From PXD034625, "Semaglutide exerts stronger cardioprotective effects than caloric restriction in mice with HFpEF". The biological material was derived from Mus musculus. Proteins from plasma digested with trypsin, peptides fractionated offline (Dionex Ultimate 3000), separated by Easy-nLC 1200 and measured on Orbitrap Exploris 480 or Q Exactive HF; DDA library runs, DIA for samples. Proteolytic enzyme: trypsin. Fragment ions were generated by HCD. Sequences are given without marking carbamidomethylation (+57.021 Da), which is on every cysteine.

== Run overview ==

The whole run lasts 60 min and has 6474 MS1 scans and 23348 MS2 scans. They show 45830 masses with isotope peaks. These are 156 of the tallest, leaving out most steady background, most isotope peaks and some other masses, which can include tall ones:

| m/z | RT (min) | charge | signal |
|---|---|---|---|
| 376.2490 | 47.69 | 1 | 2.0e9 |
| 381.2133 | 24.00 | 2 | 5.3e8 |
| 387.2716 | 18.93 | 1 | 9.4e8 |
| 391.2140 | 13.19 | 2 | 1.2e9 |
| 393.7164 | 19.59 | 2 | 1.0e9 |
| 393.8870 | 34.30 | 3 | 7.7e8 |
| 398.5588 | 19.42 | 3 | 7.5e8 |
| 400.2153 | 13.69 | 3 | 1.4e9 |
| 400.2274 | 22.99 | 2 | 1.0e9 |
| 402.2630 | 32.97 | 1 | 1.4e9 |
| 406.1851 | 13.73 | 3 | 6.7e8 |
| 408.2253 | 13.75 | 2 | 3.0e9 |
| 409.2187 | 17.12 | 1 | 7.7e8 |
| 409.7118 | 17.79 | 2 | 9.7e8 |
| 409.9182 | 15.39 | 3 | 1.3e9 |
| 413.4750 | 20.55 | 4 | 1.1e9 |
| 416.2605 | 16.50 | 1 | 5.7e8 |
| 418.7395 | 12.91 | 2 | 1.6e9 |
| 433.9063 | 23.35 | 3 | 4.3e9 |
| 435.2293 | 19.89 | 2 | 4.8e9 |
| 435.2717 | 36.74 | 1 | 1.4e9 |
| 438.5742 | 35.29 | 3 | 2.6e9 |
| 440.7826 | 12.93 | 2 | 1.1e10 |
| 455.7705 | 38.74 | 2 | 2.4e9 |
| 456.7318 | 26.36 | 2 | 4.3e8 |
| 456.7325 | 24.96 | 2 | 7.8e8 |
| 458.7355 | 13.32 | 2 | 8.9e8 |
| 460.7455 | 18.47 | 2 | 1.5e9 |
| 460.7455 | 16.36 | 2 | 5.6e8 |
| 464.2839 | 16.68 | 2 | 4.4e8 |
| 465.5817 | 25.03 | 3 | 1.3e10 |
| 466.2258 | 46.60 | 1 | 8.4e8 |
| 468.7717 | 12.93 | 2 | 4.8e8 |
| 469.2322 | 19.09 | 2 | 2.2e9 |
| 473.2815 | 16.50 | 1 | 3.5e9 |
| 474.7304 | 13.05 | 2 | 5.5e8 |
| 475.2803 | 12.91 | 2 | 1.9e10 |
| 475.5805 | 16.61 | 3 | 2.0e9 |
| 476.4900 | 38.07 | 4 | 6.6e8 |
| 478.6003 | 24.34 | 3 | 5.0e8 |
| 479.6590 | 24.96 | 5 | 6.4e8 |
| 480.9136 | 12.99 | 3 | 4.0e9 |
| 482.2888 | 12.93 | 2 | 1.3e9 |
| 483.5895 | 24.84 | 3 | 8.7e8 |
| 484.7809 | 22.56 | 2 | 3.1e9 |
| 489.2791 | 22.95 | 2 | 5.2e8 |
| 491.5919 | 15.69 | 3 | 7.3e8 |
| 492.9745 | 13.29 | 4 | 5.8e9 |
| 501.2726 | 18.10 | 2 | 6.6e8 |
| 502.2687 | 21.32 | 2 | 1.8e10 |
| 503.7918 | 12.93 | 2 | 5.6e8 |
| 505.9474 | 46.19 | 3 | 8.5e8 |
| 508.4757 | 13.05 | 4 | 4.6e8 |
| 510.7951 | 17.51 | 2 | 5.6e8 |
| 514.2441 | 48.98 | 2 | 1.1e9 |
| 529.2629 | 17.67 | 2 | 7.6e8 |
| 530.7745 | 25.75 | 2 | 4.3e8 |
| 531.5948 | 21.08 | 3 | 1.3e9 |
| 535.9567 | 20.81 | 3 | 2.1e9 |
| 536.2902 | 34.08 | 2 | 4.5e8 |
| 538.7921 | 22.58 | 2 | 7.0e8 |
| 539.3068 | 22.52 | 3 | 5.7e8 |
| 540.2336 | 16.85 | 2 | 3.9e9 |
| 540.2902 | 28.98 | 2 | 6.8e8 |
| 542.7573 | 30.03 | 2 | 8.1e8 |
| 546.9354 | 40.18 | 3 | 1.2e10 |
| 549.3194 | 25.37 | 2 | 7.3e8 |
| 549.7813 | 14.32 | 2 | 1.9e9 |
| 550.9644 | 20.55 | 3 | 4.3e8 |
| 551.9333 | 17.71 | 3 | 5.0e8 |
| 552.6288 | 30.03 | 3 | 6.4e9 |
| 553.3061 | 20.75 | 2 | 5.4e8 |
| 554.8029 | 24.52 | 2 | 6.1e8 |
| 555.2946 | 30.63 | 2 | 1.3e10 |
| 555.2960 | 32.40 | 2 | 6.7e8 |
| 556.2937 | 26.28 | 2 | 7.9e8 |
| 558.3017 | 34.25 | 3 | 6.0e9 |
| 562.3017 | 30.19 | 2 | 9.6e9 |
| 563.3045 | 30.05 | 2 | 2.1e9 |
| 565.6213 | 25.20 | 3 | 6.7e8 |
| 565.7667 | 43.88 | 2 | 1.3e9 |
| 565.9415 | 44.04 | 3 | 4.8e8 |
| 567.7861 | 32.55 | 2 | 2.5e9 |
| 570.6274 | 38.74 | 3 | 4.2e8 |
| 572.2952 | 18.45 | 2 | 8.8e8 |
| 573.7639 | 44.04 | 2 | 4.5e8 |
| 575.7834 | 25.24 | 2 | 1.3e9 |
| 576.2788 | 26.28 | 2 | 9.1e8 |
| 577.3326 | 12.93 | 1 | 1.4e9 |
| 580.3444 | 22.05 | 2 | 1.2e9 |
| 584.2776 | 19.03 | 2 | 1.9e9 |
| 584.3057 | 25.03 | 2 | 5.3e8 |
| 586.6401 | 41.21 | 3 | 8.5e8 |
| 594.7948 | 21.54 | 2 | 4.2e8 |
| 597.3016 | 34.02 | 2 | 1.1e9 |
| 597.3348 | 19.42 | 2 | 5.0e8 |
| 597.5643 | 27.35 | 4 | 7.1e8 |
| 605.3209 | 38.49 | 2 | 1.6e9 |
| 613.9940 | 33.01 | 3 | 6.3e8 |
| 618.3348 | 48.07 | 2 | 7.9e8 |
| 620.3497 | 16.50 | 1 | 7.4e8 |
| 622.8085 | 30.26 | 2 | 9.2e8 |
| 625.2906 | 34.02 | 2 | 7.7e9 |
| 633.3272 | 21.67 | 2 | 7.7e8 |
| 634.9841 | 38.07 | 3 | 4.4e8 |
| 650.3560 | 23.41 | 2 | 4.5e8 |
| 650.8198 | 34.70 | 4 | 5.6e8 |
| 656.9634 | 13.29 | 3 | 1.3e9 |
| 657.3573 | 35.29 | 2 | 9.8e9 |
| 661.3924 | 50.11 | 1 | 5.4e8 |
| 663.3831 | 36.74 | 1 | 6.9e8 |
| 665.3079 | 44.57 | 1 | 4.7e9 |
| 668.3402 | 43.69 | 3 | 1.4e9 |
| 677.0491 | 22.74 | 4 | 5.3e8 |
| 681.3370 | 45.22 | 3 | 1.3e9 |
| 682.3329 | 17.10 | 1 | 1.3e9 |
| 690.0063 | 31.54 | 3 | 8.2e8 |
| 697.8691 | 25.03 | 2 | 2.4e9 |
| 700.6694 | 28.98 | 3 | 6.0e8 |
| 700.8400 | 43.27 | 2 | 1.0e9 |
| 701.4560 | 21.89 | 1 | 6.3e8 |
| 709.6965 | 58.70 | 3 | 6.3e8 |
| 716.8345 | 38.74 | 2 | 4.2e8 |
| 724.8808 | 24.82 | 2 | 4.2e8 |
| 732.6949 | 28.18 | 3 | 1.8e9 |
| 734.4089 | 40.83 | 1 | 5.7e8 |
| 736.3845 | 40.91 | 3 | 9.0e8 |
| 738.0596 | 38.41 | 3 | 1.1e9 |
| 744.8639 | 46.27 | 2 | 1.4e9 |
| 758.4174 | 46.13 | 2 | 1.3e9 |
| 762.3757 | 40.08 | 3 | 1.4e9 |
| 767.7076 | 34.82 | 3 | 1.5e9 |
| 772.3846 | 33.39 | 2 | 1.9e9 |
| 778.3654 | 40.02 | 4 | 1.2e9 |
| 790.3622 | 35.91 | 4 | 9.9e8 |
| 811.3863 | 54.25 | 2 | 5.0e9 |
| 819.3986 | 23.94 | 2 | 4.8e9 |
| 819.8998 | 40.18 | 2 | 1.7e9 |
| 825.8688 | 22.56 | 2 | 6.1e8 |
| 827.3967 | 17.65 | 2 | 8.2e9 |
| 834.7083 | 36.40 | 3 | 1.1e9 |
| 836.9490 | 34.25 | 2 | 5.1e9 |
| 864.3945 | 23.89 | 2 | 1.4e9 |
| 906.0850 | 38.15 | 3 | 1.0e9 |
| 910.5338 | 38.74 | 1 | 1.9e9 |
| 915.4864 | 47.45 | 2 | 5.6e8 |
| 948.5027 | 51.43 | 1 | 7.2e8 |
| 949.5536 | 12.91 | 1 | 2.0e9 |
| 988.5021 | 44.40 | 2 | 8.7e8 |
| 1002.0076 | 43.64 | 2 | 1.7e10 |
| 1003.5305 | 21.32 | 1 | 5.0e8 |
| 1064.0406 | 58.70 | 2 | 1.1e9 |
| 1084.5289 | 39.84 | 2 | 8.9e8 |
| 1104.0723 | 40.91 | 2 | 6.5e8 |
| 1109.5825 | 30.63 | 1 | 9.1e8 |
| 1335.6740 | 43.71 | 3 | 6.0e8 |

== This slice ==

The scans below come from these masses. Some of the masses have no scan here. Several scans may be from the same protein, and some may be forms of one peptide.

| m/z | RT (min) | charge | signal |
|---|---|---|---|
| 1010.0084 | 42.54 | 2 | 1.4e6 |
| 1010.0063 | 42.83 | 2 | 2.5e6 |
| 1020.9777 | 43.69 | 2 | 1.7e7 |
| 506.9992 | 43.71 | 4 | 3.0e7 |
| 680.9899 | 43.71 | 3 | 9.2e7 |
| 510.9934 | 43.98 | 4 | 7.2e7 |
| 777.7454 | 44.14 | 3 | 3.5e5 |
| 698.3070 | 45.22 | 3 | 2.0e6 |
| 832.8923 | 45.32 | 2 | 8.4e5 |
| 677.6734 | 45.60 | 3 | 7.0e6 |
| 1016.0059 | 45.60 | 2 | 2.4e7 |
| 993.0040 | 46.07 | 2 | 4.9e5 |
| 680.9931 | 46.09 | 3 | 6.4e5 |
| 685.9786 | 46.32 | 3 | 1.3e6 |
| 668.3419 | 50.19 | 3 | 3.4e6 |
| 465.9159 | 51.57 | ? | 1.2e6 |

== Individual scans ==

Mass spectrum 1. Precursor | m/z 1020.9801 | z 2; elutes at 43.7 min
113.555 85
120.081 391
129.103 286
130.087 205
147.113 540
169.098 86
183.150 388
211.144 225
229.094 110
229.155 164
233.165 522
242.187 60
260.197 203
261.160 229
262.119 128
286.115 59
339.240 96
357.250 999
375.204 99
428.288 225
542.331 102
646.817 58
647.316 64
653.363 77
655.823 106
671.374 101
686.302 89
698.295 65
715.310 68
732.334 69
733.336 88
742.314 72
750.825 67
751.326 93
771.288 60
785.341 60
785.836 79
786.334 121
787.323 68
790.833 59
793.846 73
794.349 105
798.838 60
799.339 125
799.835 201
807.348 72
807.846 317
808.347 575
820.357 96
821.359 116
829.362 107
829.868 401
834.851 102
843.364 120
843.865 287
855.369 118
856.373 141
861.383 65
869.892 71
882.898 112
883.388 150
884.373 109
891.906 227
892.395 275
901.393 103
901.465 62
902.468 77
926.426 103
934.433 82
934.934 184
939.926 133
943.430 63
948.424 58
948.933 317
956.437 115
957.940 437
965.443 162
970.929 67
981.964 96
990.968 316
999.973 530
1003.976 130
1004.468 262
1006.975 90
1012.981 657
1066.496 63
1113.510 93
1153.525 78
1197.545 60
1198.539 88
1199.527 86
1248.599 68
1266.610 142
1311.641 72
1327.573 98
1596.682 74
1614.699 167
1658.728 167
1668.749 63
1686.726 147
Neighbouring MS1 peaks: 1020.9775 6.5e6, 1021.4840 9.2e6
Match: IFNNGADLSGITEENAPLK plus a potassium ion in place of a proton (+37.956 Da), site not determined [probable]
Peak identities: 147.113 y1 +K | 260.197 y2 +L | 357.250 y3 +P | 428.288 y4 +A | 542.331 y5 +N | 671.374 y6 +E | 901.465 y8 +TE | 261.160 b2 +IF | 375.204 b3 +N | 129.103 y1-H2O | 130.087 y1-NH3 | 242.187 y2-H2O | 339.240 y3-H2O | 653.363 y6-H2O | 233.165 a2 | 286.115 int(NNG) | 120.081 immonium F

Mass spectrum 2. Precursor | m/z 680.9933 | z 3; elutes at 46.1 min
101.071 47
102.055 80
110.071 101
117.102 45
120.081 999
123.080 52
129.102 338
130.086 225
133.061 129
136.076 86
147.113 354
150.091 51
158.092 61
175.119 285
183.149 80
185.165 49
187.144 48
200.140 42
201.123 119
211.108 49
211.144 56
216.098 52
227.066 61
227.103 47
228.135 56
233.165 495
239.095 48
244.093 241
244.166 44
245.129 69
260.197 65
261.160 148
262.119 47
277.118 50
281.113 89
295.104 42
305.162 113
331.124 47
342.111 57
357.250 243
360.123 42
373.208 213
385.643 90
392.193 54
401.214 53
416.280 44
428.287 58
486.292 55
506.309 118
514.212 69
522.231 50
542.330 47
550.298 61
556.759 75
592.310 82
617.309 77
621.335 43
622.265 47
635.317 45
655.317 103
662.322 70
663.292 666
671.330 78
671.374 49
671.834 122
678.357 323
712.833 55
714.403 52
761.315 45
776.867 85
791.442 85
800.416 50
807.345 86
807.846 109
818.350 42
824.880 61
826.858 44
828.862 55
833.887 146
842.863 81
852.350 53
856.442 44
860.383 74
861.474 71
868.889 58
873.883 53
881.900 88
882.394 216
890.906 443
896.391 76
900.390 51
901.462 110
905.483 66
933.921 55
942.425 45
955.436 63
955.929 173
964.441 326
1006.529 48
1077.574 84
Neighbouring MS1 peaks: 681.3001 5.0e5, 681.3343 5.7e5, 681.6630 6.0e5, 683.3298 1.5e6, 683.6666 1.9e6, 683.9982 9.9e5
The same neutral mass as scan 1, at another charge, but 2 min later. Shared peaks include scan 1's b2, y1, y2, y3, y4, y5, y6 and y8.
Match: IFNNGADLSGITEENAPLK with a potassium ion in place of a proton (+37.956 Da); the site is not settled [probable]
Peak identities: 147.113 y1 +K | 260.197 y2 +L | 357.250 y3 +P | 428.287 y4 +A | 542.330 y5 +N | 671.374 y6 +E | 800.416 y7 +E | 901.462 y8 +T | 712.833 y13++ | 776.867 y15++ +GA | 833.887 y16++ +N | 890.906 y17++ +N | 964.441 y18++ +F | 261.160 b2 +IF | 617.309 b6 | 129.102 y1-H2O | 130.086 y1-NH3 | 392.193 y7-NH3++ | 824.880 y16-H2O++ | 881.900 y17-H2O++ | 882.394 y17-NH3++ | 955.436 y18-H2O++ | 955.929 y18-NH3++ | 233.165 a2 | 183.149 int(PL-CO) | 201.123 int(LS) | 211.144 int(PL) | 216.098 int(EN-CO) | 244.093 int(EN) | 262.119 int(FN) | 102.055 immonium E | 120.081 immonium F

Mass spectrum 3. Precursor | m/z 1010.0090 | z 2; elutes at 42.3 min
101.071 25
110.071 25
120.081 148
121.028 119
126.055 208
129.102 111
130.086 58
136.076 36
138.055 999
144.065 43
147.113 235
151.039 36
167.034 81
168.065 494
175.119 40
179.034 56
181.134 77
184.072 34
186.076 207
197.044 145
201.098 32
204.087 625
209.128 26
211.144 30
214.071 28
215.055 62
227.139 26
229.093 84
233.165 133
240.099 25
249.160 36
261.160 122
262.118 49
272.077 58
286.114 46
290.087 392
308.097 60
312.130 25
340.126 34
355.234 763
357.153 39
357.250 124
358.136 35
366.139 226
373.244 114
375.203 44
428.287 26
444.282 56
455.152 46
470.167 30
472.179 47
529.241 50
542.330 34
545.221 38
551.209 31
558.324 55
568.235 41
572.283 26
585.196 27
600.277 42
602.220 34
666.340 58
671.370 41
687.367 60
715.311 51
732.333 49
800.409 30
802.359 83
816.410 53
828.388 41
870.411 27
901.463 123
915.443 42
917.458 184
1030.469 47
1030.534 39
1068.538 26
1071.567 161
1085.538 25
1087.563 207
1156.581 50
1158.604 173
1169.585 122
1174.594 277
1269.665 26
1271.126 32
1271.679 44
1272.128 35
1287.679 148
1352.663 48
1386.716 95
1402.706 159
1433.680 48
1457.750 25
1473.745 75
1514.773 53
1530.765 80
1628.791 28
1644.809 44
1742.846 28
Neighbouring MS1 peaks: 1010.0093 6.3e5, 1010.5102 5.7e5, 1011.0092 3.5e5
Relative to scan 1, this peptide measures about 21.94 Da lighter. The peaks in common include scan 1's b2, b3 and y1.
Match: IFNNGADLSGITEENAP(ox)LK [likely]
Peak identities: 147.113 y1 +K | 373.244 y3 +P(ox)L | 444.282 y4 +A | 558.324 y5 +N | 687.367 y6 +E | 816.410 y7 +E | 917.458 y8 +T | 1030.534 y9 +I | 1087.563 y10 +G | 1174.594 y11 +S | 1287.679 y12 +L | 1402.706 y13 +D | 1473.745 y14 +A | 1530.765 y15 +G | 1644.809 y16 +N | 261.160 b2 +IF | 375.203 b3 +N | 732.333 b7 | 129.102 y1-H2O | 130.086 y1-NH3 | 355.234 y3-H2O | 1156.581 y11-H2O | 1269.665 y12-H2O | 529.241 b5-NH3 | 600.277 b6-NH3 | 715.311 b7-NH3 | 828.388 b8-NH3 | 233.165 a2 | 286.114 int(NNG) | 357.153 int(NNGA) | 358.136 int(NGAD) | 120.081 immonium F

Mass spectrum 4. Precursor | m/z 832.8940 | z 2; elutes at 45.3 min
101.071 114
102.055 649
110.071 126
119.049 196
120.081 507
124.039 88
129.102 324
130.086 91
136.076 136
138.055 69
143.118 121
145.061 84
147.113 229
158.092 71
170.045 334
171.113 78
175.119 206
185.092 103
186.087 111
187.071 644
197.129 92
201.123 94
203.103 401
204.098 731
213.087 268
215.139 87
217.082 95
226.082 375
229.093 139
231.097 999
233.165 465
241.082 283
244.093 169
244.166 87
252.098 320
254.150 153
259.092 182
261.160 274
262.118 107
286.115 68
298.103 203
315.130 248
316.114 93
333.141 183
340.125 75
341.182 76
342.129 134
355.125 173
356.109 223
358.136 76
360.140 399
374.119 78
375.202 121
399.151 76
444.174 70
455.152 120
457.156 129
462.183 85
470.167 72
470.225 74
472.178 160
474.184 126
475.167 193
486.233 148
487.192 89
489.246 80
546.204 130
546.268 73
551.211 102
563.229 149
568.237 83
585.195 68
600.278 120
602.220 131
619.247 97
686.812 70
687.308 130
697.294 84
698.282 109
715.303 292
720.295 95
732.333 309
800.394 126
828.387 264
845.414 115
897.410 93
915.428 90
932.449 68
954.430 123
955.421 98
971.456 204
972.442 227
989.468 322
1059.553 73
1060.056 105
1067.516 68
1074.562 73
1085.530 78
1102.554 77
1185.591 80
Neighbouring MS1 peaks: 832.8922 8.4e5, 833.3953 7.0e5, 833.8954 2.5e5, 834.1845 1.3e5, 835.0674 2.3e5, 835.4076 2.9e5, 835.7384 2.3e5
Match: IFNNGADLSGITEENA [confident]
Peak identities: 204.098 y2 +NA | 333.141 y3 +E | 462.183 y4 +E | 563.229 y5 +T | 261.160 b2 +IF | 375.202 b3 +N | 489.246 b4 +N | 546.268 b5 +G | 732.333 b7 +AD | 845.414 b8 +L | 932.449 b9 +S | 989.468 b10 +G | 1102.554 b11 +I | 186.087 y2-H2O | 187.071 y2-NH3 | 315.130 y3-H2O | 316.114 y3-NH3 | 444.174 y4-H2O | 546.204 y5-NH3 | 600.278 b6-NH3 | 715.303 b7-NH3 | 828.387 b8-NH3 | 915.428 b9-NH3 | 971.456 b10-H2O | 972.442 b10-NH3 | 1085.530 b11-NH3 | 1185.591 b12-H2O | 233.165 a2 | 1074.562 a11 | 244.093 int(GAD) | 286.115 int(NNG) | 342.129 int(TEE-H2O) | 358.136 int(NGAD) | 360.140 int(TEE) | 474.184 int(TEEN) | 102.055 immonium E | 120.081 immonium F

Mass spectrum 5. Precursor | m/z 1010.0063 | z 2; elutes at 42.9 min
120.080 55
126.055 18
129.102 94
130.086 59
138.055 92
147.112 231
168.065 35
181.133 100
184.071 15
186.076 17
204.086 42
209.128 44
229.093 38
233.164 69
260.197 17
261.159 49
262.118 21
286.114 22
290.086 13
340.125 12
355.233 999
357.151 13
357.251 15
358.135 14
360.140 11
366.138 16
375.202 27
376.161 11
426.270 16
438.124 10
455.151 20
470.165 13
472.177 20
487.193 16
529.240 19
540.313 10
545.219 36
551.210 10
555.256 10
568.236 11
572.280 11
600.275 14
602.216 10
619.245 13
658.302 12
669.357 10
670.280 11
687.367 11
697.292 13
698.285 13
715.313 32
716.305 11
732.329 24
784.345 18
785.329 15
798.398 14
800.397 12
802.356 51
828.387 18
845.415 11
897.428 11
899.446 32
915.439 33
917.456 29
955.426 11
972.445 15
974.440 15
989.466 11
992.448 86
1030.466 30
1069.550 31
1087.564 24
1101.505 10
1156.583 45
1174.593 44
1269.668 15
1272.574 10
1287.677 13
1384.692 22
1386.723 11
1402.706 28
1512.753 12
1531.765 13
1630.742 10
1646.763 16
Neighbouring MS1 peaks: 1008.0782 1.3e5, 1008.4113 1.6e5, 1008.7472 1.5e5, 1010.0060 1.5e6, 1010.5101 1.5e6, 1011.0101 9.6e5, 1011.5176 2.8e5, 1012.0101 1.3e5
Compared with scan 1, this peptide measures about 21.95 Da lighter. Shared peaks include scan 1's b2, b3, y1 and y2.
Match: IFNNGADLSGITEENAP(ox)LK [likely]
Peak identities: 147.112 y1 +K | 260.197 y2 +L | 687.367 y6 | 917.456 y8 +TE | 1087.564 y10 +GI | 1174.593 y11 +S | 1287.677 y12 +L | 1402.706 y13 +D | 261.159 b2 +IF | 375.202 b3 +N | 732.329 b7 | 845.415 b8 +L | 989.466 b10 +SG | 1646.763 b16 | 129.102 y1-H2O | 130.086 y1-NH3 | 355.233 y3-H2O | 426.270 y4-H2O | 669.357 y6-H2O | 798.398 y7-H2O | 899.446 y8-H2O | 1069.550 y10-H2O | 1156.583 y11-H2O | 1269.668 y12-H2O | 1384.692 y13-H2O | 1512.753 y15-H2O | 529.240 b5-NH3 | 600.275 b6-NH3 | 828.387 b8-NH3 | 972.445 b10-NH3 | 233.164 a2 | 286.114 int(NNG) | 357.151 int(NNGA) | 358.135 int(NGAD) | 360.140 int(TEE) | 376.161 int(FNN) | 120.080 immonium F

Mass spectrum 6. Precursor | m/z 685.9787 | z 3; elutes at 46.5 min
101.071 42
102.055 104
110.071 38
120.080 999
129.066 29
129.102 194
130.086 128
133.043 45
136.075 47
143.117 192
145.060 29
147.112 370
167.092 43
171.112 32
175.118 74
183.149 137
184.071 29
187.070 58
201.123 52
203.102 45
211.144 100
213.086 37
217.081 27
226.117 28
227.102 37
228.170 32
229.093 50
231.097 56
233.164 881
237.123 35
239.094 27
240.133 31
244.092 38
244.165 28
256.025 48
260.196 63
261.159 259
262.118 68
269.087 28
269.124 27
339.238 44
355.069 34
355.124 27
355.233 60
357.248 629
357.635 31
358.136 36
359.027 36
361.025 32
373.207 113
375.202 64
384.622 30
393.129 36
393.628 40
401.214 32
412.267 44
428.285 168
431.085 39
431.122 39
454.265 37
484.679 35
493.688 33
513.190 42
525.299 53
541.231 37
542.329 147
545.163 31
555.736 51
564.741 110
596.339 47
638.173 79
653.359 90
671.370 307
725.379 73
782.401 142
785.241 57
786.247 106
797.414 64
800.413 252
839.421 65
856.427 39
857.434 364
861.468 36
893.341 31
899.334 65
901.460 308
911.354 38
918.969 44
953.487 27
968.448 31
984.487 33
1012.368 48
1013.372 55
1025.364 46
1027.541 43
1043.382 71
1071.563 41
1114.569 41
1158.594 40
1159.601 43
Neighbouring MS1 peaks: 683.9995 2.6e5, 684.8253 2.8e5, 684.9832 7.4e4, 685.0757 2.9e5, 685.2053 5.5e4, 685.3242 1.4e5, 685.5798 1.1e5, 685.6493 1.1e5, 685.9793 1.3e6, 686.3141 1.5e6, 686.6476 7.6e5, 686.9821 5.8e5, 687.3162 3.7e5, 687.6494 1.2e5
Relative to scan 2, the neutral mass is about 14.96 Da heavier. Recurring here: scan 2's y1, y2, y3, y4, y5, y6, y7 and y8.
Match: IFNNGADLSGITEENAPLK, carrying an iron(III) ion in place of three protons (+52.911 Da) at an undetermined site [probable]
Peak identities: 147.112 y1 +K | 260.196 y2 +L | 357.248 y3 +P | 428.285 y4 +A | 542.329 y5 +N | 671.370 y6 +E | 800.413 y7 +E | 901.460 y8 +T | 1071.563 y10 +GI | 1158.594 y11 +S | 261.159 b2 +IF | 375.202 b3 +N | 785.241 b7 | 129.102 y1-H2O | 130.086 y1-NH3 | 339.238 y3-H2O | 525.299 y5-NH3 | 653.359 y6-H2O | 782.401 y7-H2O | 233.164 a2 | 101.071 int(GA-CO) | 129.066 int(GA) | 143.117 int(GI-CO) | 145.060 int(SG) | 171.112 int(GI) | 183.149 int(PL-CO) | 201.123 int(LS) | 203.102 int(TE-CO) | 211.144 int(PL) | 213.086 int(TE-H2O) | 229.093 int(NN) | 231.097 int(TE) | 244.092 int(EN) | 262.118 int(FN) | 102.055 immonium E | 120.080 immonium F | 1159.601 y11 M+1

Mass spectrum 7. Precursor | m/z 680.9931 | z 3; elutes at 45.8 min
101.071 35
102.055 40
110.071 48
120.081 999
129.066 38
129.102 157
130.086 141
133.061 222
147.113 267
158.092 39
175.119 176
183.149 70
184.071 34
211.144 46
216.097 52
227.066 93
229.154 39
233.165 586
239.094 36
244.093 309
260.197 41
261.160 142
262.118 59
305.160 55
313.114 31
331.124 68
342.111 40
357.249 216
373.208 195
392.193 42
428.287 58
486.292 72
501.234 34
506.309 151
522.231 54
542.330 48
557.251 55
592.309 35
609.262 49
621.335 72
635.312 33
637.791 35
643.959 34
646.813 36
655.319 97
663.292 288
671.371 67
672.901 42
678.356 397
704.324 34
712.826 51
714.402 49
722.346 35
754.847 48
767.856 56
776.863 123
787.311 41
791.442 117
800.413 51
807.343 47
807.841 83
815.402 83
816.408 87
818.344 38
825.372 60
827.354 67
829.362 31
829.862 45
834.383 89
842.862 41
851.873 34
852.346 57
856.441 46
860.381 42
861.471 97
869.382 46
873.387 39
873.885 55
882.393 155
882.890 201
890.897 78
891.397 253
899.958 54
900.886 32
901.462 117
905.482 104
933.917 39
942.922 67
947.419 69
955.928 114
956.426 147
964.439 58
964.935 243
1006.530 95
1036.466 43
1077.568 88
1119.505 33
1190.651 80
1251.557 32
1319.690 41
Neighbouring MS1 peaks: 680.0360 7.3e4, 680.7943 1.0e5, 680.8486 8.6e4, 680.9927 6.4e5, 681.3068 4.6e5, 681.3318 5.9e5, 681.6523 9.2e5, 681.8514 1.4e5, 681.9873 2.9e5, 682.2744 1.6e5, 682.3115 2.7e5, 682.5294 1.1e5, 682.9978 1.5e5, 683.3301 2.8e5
Same precursor as scan 2 and at about the same time. Recurring here: scan 2's y3, y4, y5, y6, y7, y8, y15++ and y18++.
Match: IFNNGADLSGITEENAPLK with a potassium ion in place of a proton (+37.956 Da) (unlocalised) [probable]
Peak identities: 147.113 y1 +K | 260.197 y2 +L | 357.249 y3 +P | 428.287 y4 +A | 542.330 y5 +N | 671.371 y6 +E | 800.413 y7 +E | 901.462 y8 +T | 776.863 y15++ | 964.439 y18++ +FNN | 261.160 b2 +IF | 129.102 y1-H2O | 130.086 y1-NH3 | 392.193 y7-NH3++ | 704.324 y13-NH3++ | 767.856 y15-H2O++ | 825.372 y16-NH3++ | 882.393 y17-NH3++ | 955.928 y18-NH3++ | 233.165 a2 | 102.055 immonium E | 120.081 immonium F | 882.890 y17-NH3++ M+1 | 956.426 y18-NH3++ M+1

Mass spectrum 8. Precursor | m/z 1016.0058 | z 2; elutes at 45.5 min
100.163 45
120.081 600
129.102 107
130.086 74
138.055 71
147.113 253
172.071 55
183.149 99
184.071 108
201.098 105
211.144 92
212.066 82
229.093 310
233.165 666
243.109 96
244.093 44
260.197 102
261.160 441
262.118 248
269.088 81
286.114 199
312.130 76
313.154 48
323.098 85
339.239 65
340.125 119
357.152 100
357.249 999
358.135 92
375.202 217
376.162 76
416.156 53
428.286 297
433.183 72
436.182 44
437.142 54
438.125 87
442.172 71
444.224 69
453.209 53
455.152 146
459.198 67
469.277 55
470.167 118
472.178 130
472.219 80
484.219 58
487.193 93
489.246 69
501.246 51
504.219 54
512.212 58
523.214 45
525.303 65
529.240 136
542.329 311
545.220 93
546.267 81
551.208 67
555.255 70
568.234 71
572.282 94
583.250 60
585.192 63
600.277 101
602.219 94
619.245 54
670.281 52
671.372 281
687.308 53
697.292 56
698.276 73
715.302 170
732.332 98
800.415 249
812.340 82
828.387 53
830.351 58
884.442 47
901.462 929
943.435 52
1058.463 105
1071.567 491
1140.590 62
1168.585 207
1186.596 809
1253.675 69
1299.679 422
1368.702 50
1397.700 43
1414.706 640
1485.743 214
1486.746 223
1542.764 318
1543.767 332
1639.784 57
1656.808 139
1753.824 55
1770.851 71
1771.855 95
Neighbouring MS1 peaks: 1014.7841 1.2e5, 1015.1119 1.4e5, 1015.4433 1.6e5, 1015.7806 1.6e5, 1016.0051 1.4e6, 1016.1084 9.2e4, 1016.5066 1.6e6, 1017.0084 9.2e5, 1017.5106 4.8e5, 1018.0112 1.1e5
Relative to scan 1, the neutral mass is about 9.95 Da lighter. The peaks in common include that scan's b3, y1, y2, y3, y4, y5, y6 and y8.
Match: IFNNGADLS(fo)GITEENAPLK [probable]
Peak identities: 147.113 y1 +K | 260.197 y2 +L | 357.249 y3 +P | 428.286 y4 +A | 542.329 y5 +N | 671.372 y6 +E | 800.415 y7 +E | 901.462 y8 +T | 1071.567 y10 +GI | 1186.596 y11 +S(fo) | 1299.679 y12 +L | 1414.706 y13 +D | 1485.743 y14 +A | 1542.764 y15 +G | 1656.808 y16 +N | 1770.851 y17 +N | 261.160 b2 +IF | 375.202 b3 +N | 489.246 b4 +N | 546.267 b5 +G | 732.332 b7 +AD | 129.102 y1-H2O | 130.086 y1-NH3 | 339.239 y3-H2O | 525.303 y5-NH3 | 884.442 y8-NH3 | 1168.585 y11-H2O | 1639.784 y16-NH3 | 472.219 b4-NH3 | 529.240 b5-NH3 | 600.277 b6-NH3 | 715.302 b7-NH3 | 828.387 b8-NH3 | 233.165 a2 | 172.071 int(NG) | 183.149 int(PL-CO) | 201.098 int(NN-CO) | 211.144 int(PL) | 229.093 int(NN) | 243.109 int(NGA) | 244.093 int(EN) | 262.118 int(FN) | 286.114 int(NNG) | 357.152 int(NNGA) | 358.135 int(NGAD) | 376.162 int(FNN) | 433.183 int(FNNG) | 120.081 immonium F | 1486.746 y14 M+1 | 1543.767 y15 M+1 | 1771.855 y17 M+1

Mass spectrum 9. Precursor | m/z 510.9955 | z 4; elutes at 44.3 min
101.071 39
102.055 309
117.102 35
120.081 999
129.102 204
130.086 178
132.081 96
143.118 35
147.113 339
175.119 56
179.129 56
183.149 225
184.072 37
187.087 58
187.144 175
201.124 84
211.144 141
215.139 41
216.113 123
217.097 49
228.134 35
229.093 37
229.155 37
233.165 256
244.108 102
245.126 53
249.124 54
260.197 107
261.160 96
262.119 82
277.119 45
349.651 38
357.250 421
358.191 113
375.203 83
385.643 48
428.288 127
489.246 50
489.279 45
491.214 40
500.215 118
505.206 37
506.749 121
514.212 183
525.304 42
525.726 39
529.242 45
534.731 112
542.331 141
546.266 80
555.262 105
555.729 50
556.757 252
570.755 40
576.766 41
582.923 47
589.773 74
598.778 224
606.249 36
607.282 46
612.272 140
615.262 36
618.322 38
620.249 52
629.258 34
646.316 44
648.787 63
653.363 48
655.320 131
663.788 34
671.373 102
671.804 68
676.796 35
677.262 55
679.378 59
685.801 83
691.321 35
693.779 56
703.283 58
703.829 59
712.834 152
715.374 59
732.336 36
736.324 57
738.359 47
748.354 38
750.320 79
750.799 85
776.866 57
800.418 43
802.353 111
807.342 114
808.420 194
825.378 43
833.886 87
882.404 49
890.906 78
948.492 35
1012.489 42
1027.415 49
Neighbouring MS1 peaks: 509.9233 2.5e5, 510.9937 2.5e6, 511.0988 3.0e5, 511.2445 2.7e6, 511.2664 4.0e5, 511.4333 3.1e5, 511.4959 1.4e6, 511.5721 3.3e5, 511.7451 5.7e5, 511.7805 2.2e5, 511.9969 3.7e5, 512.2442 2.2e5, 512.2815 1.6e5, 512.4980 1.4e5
Same neutral mass and time as scan 1, whose b2, b3, y2, y3, y4, y5 and y6 recur. So this is probably the same peptide, although on its own this scan gives no match.
Match: none found

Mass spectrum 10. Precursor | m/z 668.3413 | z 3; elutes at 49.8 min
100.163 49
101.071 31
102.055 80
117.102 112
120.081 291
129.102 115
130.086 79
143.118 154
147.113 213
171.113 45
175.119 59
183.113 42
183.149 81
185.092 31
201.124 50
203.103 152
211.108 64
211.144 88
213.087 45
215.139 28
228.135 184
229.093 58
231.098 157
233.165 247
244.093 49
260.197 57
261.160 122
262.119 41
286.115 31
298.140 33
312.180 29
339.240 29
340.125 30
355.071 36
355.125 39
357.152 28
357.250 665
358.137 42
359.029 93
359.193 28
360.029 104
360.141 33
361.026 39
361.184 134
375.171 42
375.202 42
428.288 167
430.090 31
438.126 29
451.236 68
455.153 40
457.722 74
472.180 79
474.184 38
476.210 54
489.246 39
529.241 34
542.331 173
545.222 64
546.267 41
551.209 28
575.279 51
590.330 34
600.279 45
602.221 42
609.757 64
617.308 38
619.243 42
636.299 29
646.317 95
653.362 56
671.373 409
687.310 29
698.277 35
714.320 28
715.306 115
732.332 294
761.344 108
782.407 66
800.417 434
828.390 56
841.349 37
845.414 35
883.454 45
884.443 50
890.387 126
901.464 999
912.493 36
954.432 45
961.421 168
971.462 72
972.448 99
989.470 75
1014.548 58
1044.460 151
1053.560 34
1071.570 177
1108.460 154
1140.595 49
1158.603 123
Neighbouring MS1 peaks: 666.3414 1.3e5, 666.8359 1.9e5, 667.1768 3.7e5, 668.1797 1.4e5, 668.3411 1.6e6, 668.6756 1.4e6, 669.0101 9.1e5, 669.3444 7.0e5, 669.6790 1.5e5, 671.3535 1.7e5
Compared with scan 8, the neutral mass is about 27.99 Da lighter. The peaks in common include scan 8's y2, y3, y4, y5, y6, y7, y8 and y10. Moved by the same mass: that scan's y11 to 1158.603.
Match: IFNNGADLSGITEENAPLK [confident]
Peak identities: 147.113 y1 +K | 260.197 y2 +L | 357.250 y3 +P | 428.288 y4 +A | 542.331 y5 +N | 671.373 y6 +E | 800.417 y7 +E | 901.464 y8 +T | 451.236 y8++ | 1014.548 y9 +I | 1071.570 y10 +G | 1158.603 y11 +S | 261.160 b2 +IF | 375.202 b3 +N | 489.246 b4 +N | 546.267 b5 +G | 617.308 b6 +A | 732.332 b7 +D | 845.414 b8 +L | 989.470 b10 +SG | 129.102 y1-H2O | 130.086 y1-NH3 | 339.240 y3-H2O | 653.362 y6-H2O | 782.407 y7-H2O | 883.454 y8-H2O | 884.443 y8-NH3 | 1053.560 y10-H2O | 1140.595 y11-H2O | 529.241 b5-NH3 | 600.279 b6-NH3 | 714.320 b7-H2O | 715.306 b7-NH3 | 828.390 b8-NH3 | 971.462 b10-H2O | 972.448 b10-NH3 | 233.165 a2 | 143.118 int(GI-CO) | 171.113 int(GI) | 183.113 int(LS-H2O) | 183.149 int(PL-CO) | 201.124 int(LS) | 203.103 int(TE-CO) | 211.144 int(PL) | 213.087 int(TE-H2O) | 215.139 int(IT) | 229.093 int(NN) | 231.098 int(TE) | 244.093 int(EN) | 262.119 int(FN) | 286.115 int(NNG) | 357.152 int(NNGA) | 358.137 int(NGAD) | 359.193 int(SGIT) | 360.141 int(TEE) | 474.184 int(TEEN) | 102.055 immonium E | 120.081 immonium F

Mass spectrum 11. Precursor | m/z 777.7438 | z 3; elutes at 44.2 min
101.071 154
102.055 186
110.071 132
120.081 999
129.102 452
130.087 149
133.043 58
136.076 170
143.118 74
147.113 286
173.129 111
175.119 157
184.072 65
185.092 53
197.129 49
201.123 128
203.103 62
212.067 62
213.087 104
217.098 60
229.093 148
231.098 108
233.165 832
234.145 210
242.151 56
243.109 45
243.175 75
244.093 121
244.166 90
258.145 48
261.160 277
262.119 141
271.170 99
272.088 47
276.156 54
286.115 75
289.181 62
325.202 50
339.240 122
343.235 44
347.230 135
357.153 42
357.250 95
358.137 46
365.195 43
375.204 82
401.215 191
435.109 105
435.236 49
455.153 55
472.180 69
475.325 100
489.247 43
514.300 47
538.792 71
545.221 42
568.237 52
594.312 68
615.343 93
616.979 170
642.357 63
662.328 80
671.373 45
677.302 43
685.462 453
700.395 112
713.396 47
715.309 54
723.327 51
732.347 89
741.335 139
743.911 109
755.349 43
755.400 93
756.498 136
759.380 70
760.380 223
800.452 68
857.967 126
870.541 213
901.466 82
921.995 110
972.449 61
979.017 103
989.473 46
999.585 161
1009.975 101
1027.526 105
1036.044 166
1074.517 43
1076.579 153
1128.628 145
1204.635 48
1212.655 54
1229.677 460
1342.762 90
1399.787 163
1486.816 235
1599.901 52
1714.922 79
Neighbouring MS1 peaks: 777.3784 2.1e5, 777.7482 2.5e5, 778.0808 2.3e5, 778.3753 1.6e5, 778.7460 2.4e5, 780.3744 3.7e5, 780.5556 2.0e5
Relative to scan 10, this peptide measures about 328.21 Da heavier. Recurring here: that scan's b2, b3, b4, b10 and y1. Shifted by that mass: scan 10's y3 to 685.462 (y6 here), y4 to 756.498 (y7 here), y5 to 870.541 (y8 here), y6 to 999.585 (y9 here), y7 to 1128.628 (y10 here).
Match: IFNNGADLSGITEENAPLKLSK [confident]
Peak identities: 147.113 y1 +K | 234.145 y2 +S | 347.230 y3 +L | 475.325 y4 +K | 685.462 y6 +PL | 343.235 y6++ | 756.498 y7 +A | 870.541 y8 +N | 999.585 y9 +E | 1128.628 y10 +E | 1229.677 y11 +T | 615.343 y11++ | 1342.762 y12 +I | 1399.787 y13 +G | 700.395 y13++ | 1486.816 y14 +S | 743.911 y14++ | 1599.901 y15 +L | 800.452 y15++ | 1714.922 y16 +D | 857.967 y16++ | 921.995 y18++ +GA | 979.017 y19++ +N | 1036.044 y20++ +N | 261.160 b2 +IF | 375.204 b3 +N | 489.247 b4 +N | 989.473 b10 | 129.102 y1-H2O | 130.087 y1-NH3 | 1212.655 y11-NH3 | 1027.526 y20-NH3++ | 715.309 b7-NH3 | 972.449 b10-NH3 | 233.165 a2 | 173.129 int(LS-CO) | 201.123 int(LS) | 203.103 int(TE-CO) | 213.087 int(TE-H2O) | 229.093 int(NN) | 231.098 int(TE) | 243.109 int(NGA) | 244.093 int(EN) | 258.145 int(LSG) | 262.119 int(FN) | 286.115 int(NNG) | 339.240 int(PLK) | 357.153 int(NNGA) | 358.137 int(NGAD) | 102.055 immonium E | 120.081 immonium F

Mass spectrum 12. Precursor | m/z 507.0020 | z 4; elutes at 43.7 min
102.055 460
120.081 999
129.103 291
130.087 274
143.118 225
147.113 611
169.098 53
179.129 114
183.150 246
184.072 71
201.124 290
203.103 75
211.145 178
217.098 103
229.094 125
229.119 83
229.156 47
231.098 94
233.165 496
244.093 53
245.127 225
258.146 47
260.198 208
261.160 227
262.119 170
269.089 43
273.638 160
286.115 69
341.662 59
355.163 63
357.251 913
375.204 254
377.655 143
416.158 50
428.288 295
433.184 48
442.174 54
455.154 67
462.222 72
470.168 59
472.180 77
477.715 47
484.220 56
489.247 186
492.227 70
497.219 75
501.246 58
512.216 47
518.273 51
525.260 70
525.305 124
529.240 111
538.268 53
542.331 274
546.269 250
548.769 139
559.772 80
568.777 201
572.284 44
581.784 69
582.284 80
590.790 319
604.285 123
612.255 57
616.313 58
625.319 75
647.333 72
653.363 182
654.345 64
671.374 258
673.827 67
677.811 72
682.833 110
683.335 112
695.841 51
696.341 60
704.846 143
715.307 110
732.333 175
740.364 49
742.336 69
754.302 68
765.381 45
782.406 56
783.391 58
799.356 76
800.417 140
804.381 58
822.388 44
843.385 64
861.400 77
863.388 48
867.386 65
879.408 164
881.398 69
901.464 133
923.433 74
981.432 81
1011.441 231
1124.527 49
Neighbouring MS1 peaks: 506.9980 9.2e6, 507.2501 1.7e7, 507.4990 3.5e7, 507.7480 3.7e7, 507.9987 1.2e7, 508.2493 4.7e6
Match: unassigned

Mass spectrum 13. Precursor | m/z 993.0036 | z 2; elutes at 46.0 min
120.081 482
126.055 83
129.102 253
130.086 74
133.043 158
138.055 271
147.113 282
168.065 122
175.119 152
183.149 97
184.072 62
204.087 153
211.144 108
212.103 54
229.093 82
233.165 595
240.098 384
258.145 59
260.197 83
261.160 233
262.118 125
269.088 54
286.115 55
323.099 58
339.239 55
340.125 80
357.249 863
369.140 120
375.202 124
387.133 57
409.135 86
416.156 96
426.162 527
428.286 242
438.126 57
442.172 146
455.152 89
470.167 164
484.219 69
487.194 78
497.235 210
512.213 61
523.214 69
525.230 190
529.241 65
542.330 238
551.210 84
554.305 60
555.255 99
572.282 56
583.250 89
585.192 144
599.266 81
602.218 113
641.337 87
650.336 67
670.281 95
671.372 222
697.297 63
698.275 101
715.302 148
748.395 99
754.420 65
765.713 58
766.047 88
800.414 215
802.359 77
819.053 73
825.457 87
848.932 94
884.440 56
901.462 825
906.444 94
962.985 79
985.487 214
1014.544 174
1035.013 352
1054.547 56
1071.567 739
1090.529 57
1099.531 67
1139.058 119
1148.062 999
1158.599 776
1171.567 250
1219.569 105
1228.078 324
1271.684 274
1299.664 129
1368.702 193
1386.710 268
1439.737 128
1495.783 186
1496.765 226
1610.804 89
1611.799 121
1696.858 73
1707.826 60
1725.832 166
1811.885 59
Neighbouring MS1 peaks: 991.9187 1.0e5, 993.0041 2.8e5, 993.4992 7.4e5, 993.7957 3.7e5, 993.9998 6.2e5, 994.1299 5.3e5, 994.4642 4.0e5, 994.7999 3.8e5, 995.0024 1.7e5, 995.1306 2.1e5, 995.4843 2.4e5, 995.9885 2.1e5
Relative to scan 10, the neutral mass is about 18.01 Da lighter. Recurring here: that scan's y4, y5, y6, y7, y8, y9, y10 and y11.
Match: IFNNGAD(-h2o)LSGITEENAPLK [probable]
Peak identities: 147.113 y1 +K | 260.197 y2 +L | 357.249 y3 +P | 428.286 y4 +A | 542.330 y5 +N | 671.372 y6 +E | 800.414 y7 +E | 901.462 y8 +T | 1014.544 y9 +I | 1071.567 y10 +G | 1158.599 y11 +S | 1271.684 y12 +L | 1368.702 y13 +D(-h2o) | 1439.737 y14 +A | 1496.765 y15 +G | 1610.804 y16 +N | 261.160 b2 +IF | 375.202 b3 +N | 129.102 y1-H2O | 130.086 y1-NH3 | 339.239 y3-H2O | 884.440 y8-NH3 | 1054.547 y10-NH3 | 529.241 b5-NH3 | 697.297 b7-NH3 | 233.165 a2 | 183.149 int(PL-CO) | 211.144 int(PL) | 229.093 int(NN) | 258.145 int(LSG) | 262.118 int(FN) | 286.115 int(NNG) | 340.125 int(NGAD(-h2o)) | 120.081 immonium F | 1611.799 y16 M+1

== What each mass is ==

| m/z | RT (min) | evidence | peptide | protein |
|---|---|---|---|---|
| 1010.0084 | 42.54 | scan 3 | IFNNGADLSGITEENAP(ox)LK (uncertain) | Serpina1d (or a close relative), if the peptide is right |
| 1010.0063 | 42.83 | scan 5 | IFNNGADLSGITEENAP(ox)LK (uncertain) | Serpina1d (or a close relative), if the peptide is right |
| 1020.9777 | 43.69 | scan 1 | IFNNGADLSGITEENAPLK + a potassium ion in place of a proton (+37.956 Da) (site open) | Serpina1d (or a close relative) |
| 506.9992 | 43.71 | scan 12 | unknown | - |
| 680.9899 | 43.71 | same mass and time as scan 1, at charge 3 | IFNNGADLSGITEENAPLK + a potassium ion in place of a proton (+37.956 Da) (site open) | Serpina1d (or a close relative) |
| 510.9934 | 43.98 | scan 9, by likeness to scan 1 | IFNNGADLSGITEENAPLK, carrying a potassium ion in place of a proton (+37.956 Da) at an undetermined site | Serpina1d (or a close relative) |
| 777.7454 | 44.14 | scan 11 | IFNNGADLSGITEENAPLKLSK | Serpina1d (or a close relative) |
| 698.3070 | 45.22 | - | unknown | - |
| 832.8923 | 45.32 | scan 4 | IFNNGADLSGITEENA | Serpina1d (or a close relative) |
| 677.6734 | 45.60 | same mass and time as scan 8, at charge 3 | IFNNGADLS(fo)GITEENAPLK | Serpina1d (or a close relative) |
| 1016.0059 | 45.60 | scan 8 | IFNNGADLS(fo)GITEENAPLK | Serpina1d (or a close relative) |
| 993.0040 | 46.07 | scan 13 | IFNNGAD(-h2o)LSGITEENAPLK | Serpina1d (or a close relative) |
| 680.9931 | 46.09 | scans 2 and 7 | IFNNGADLSGITEENAPLK and a potassium ion in place of a proton (+37.956 Da), position not fixed by the fragments | Serpina1d (or a close relative) |
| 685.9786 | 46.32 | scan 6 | IFNNGADLSGITEENAPLK with an iron(III) ion in place of three protons (+52.911 Da); the site is not settled | Serpina1d (or a close relative) |
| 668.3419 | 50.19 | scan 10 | IFNNGADLSGITEENAPLK | Serpina1d (or a close relative) |
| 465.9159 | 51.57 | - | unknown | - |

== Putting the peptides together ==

- Scans 1, 2, 4, 6, 7, 8, 10, 11 and 13: 3 peptides of Alpha-1-antitrypsin 1-4 (Serpina1d, Q00897). These scans cover residues 329-350 of its 413 residues. Each could also come from a close relative. Scans 3 and 5 may belong here too.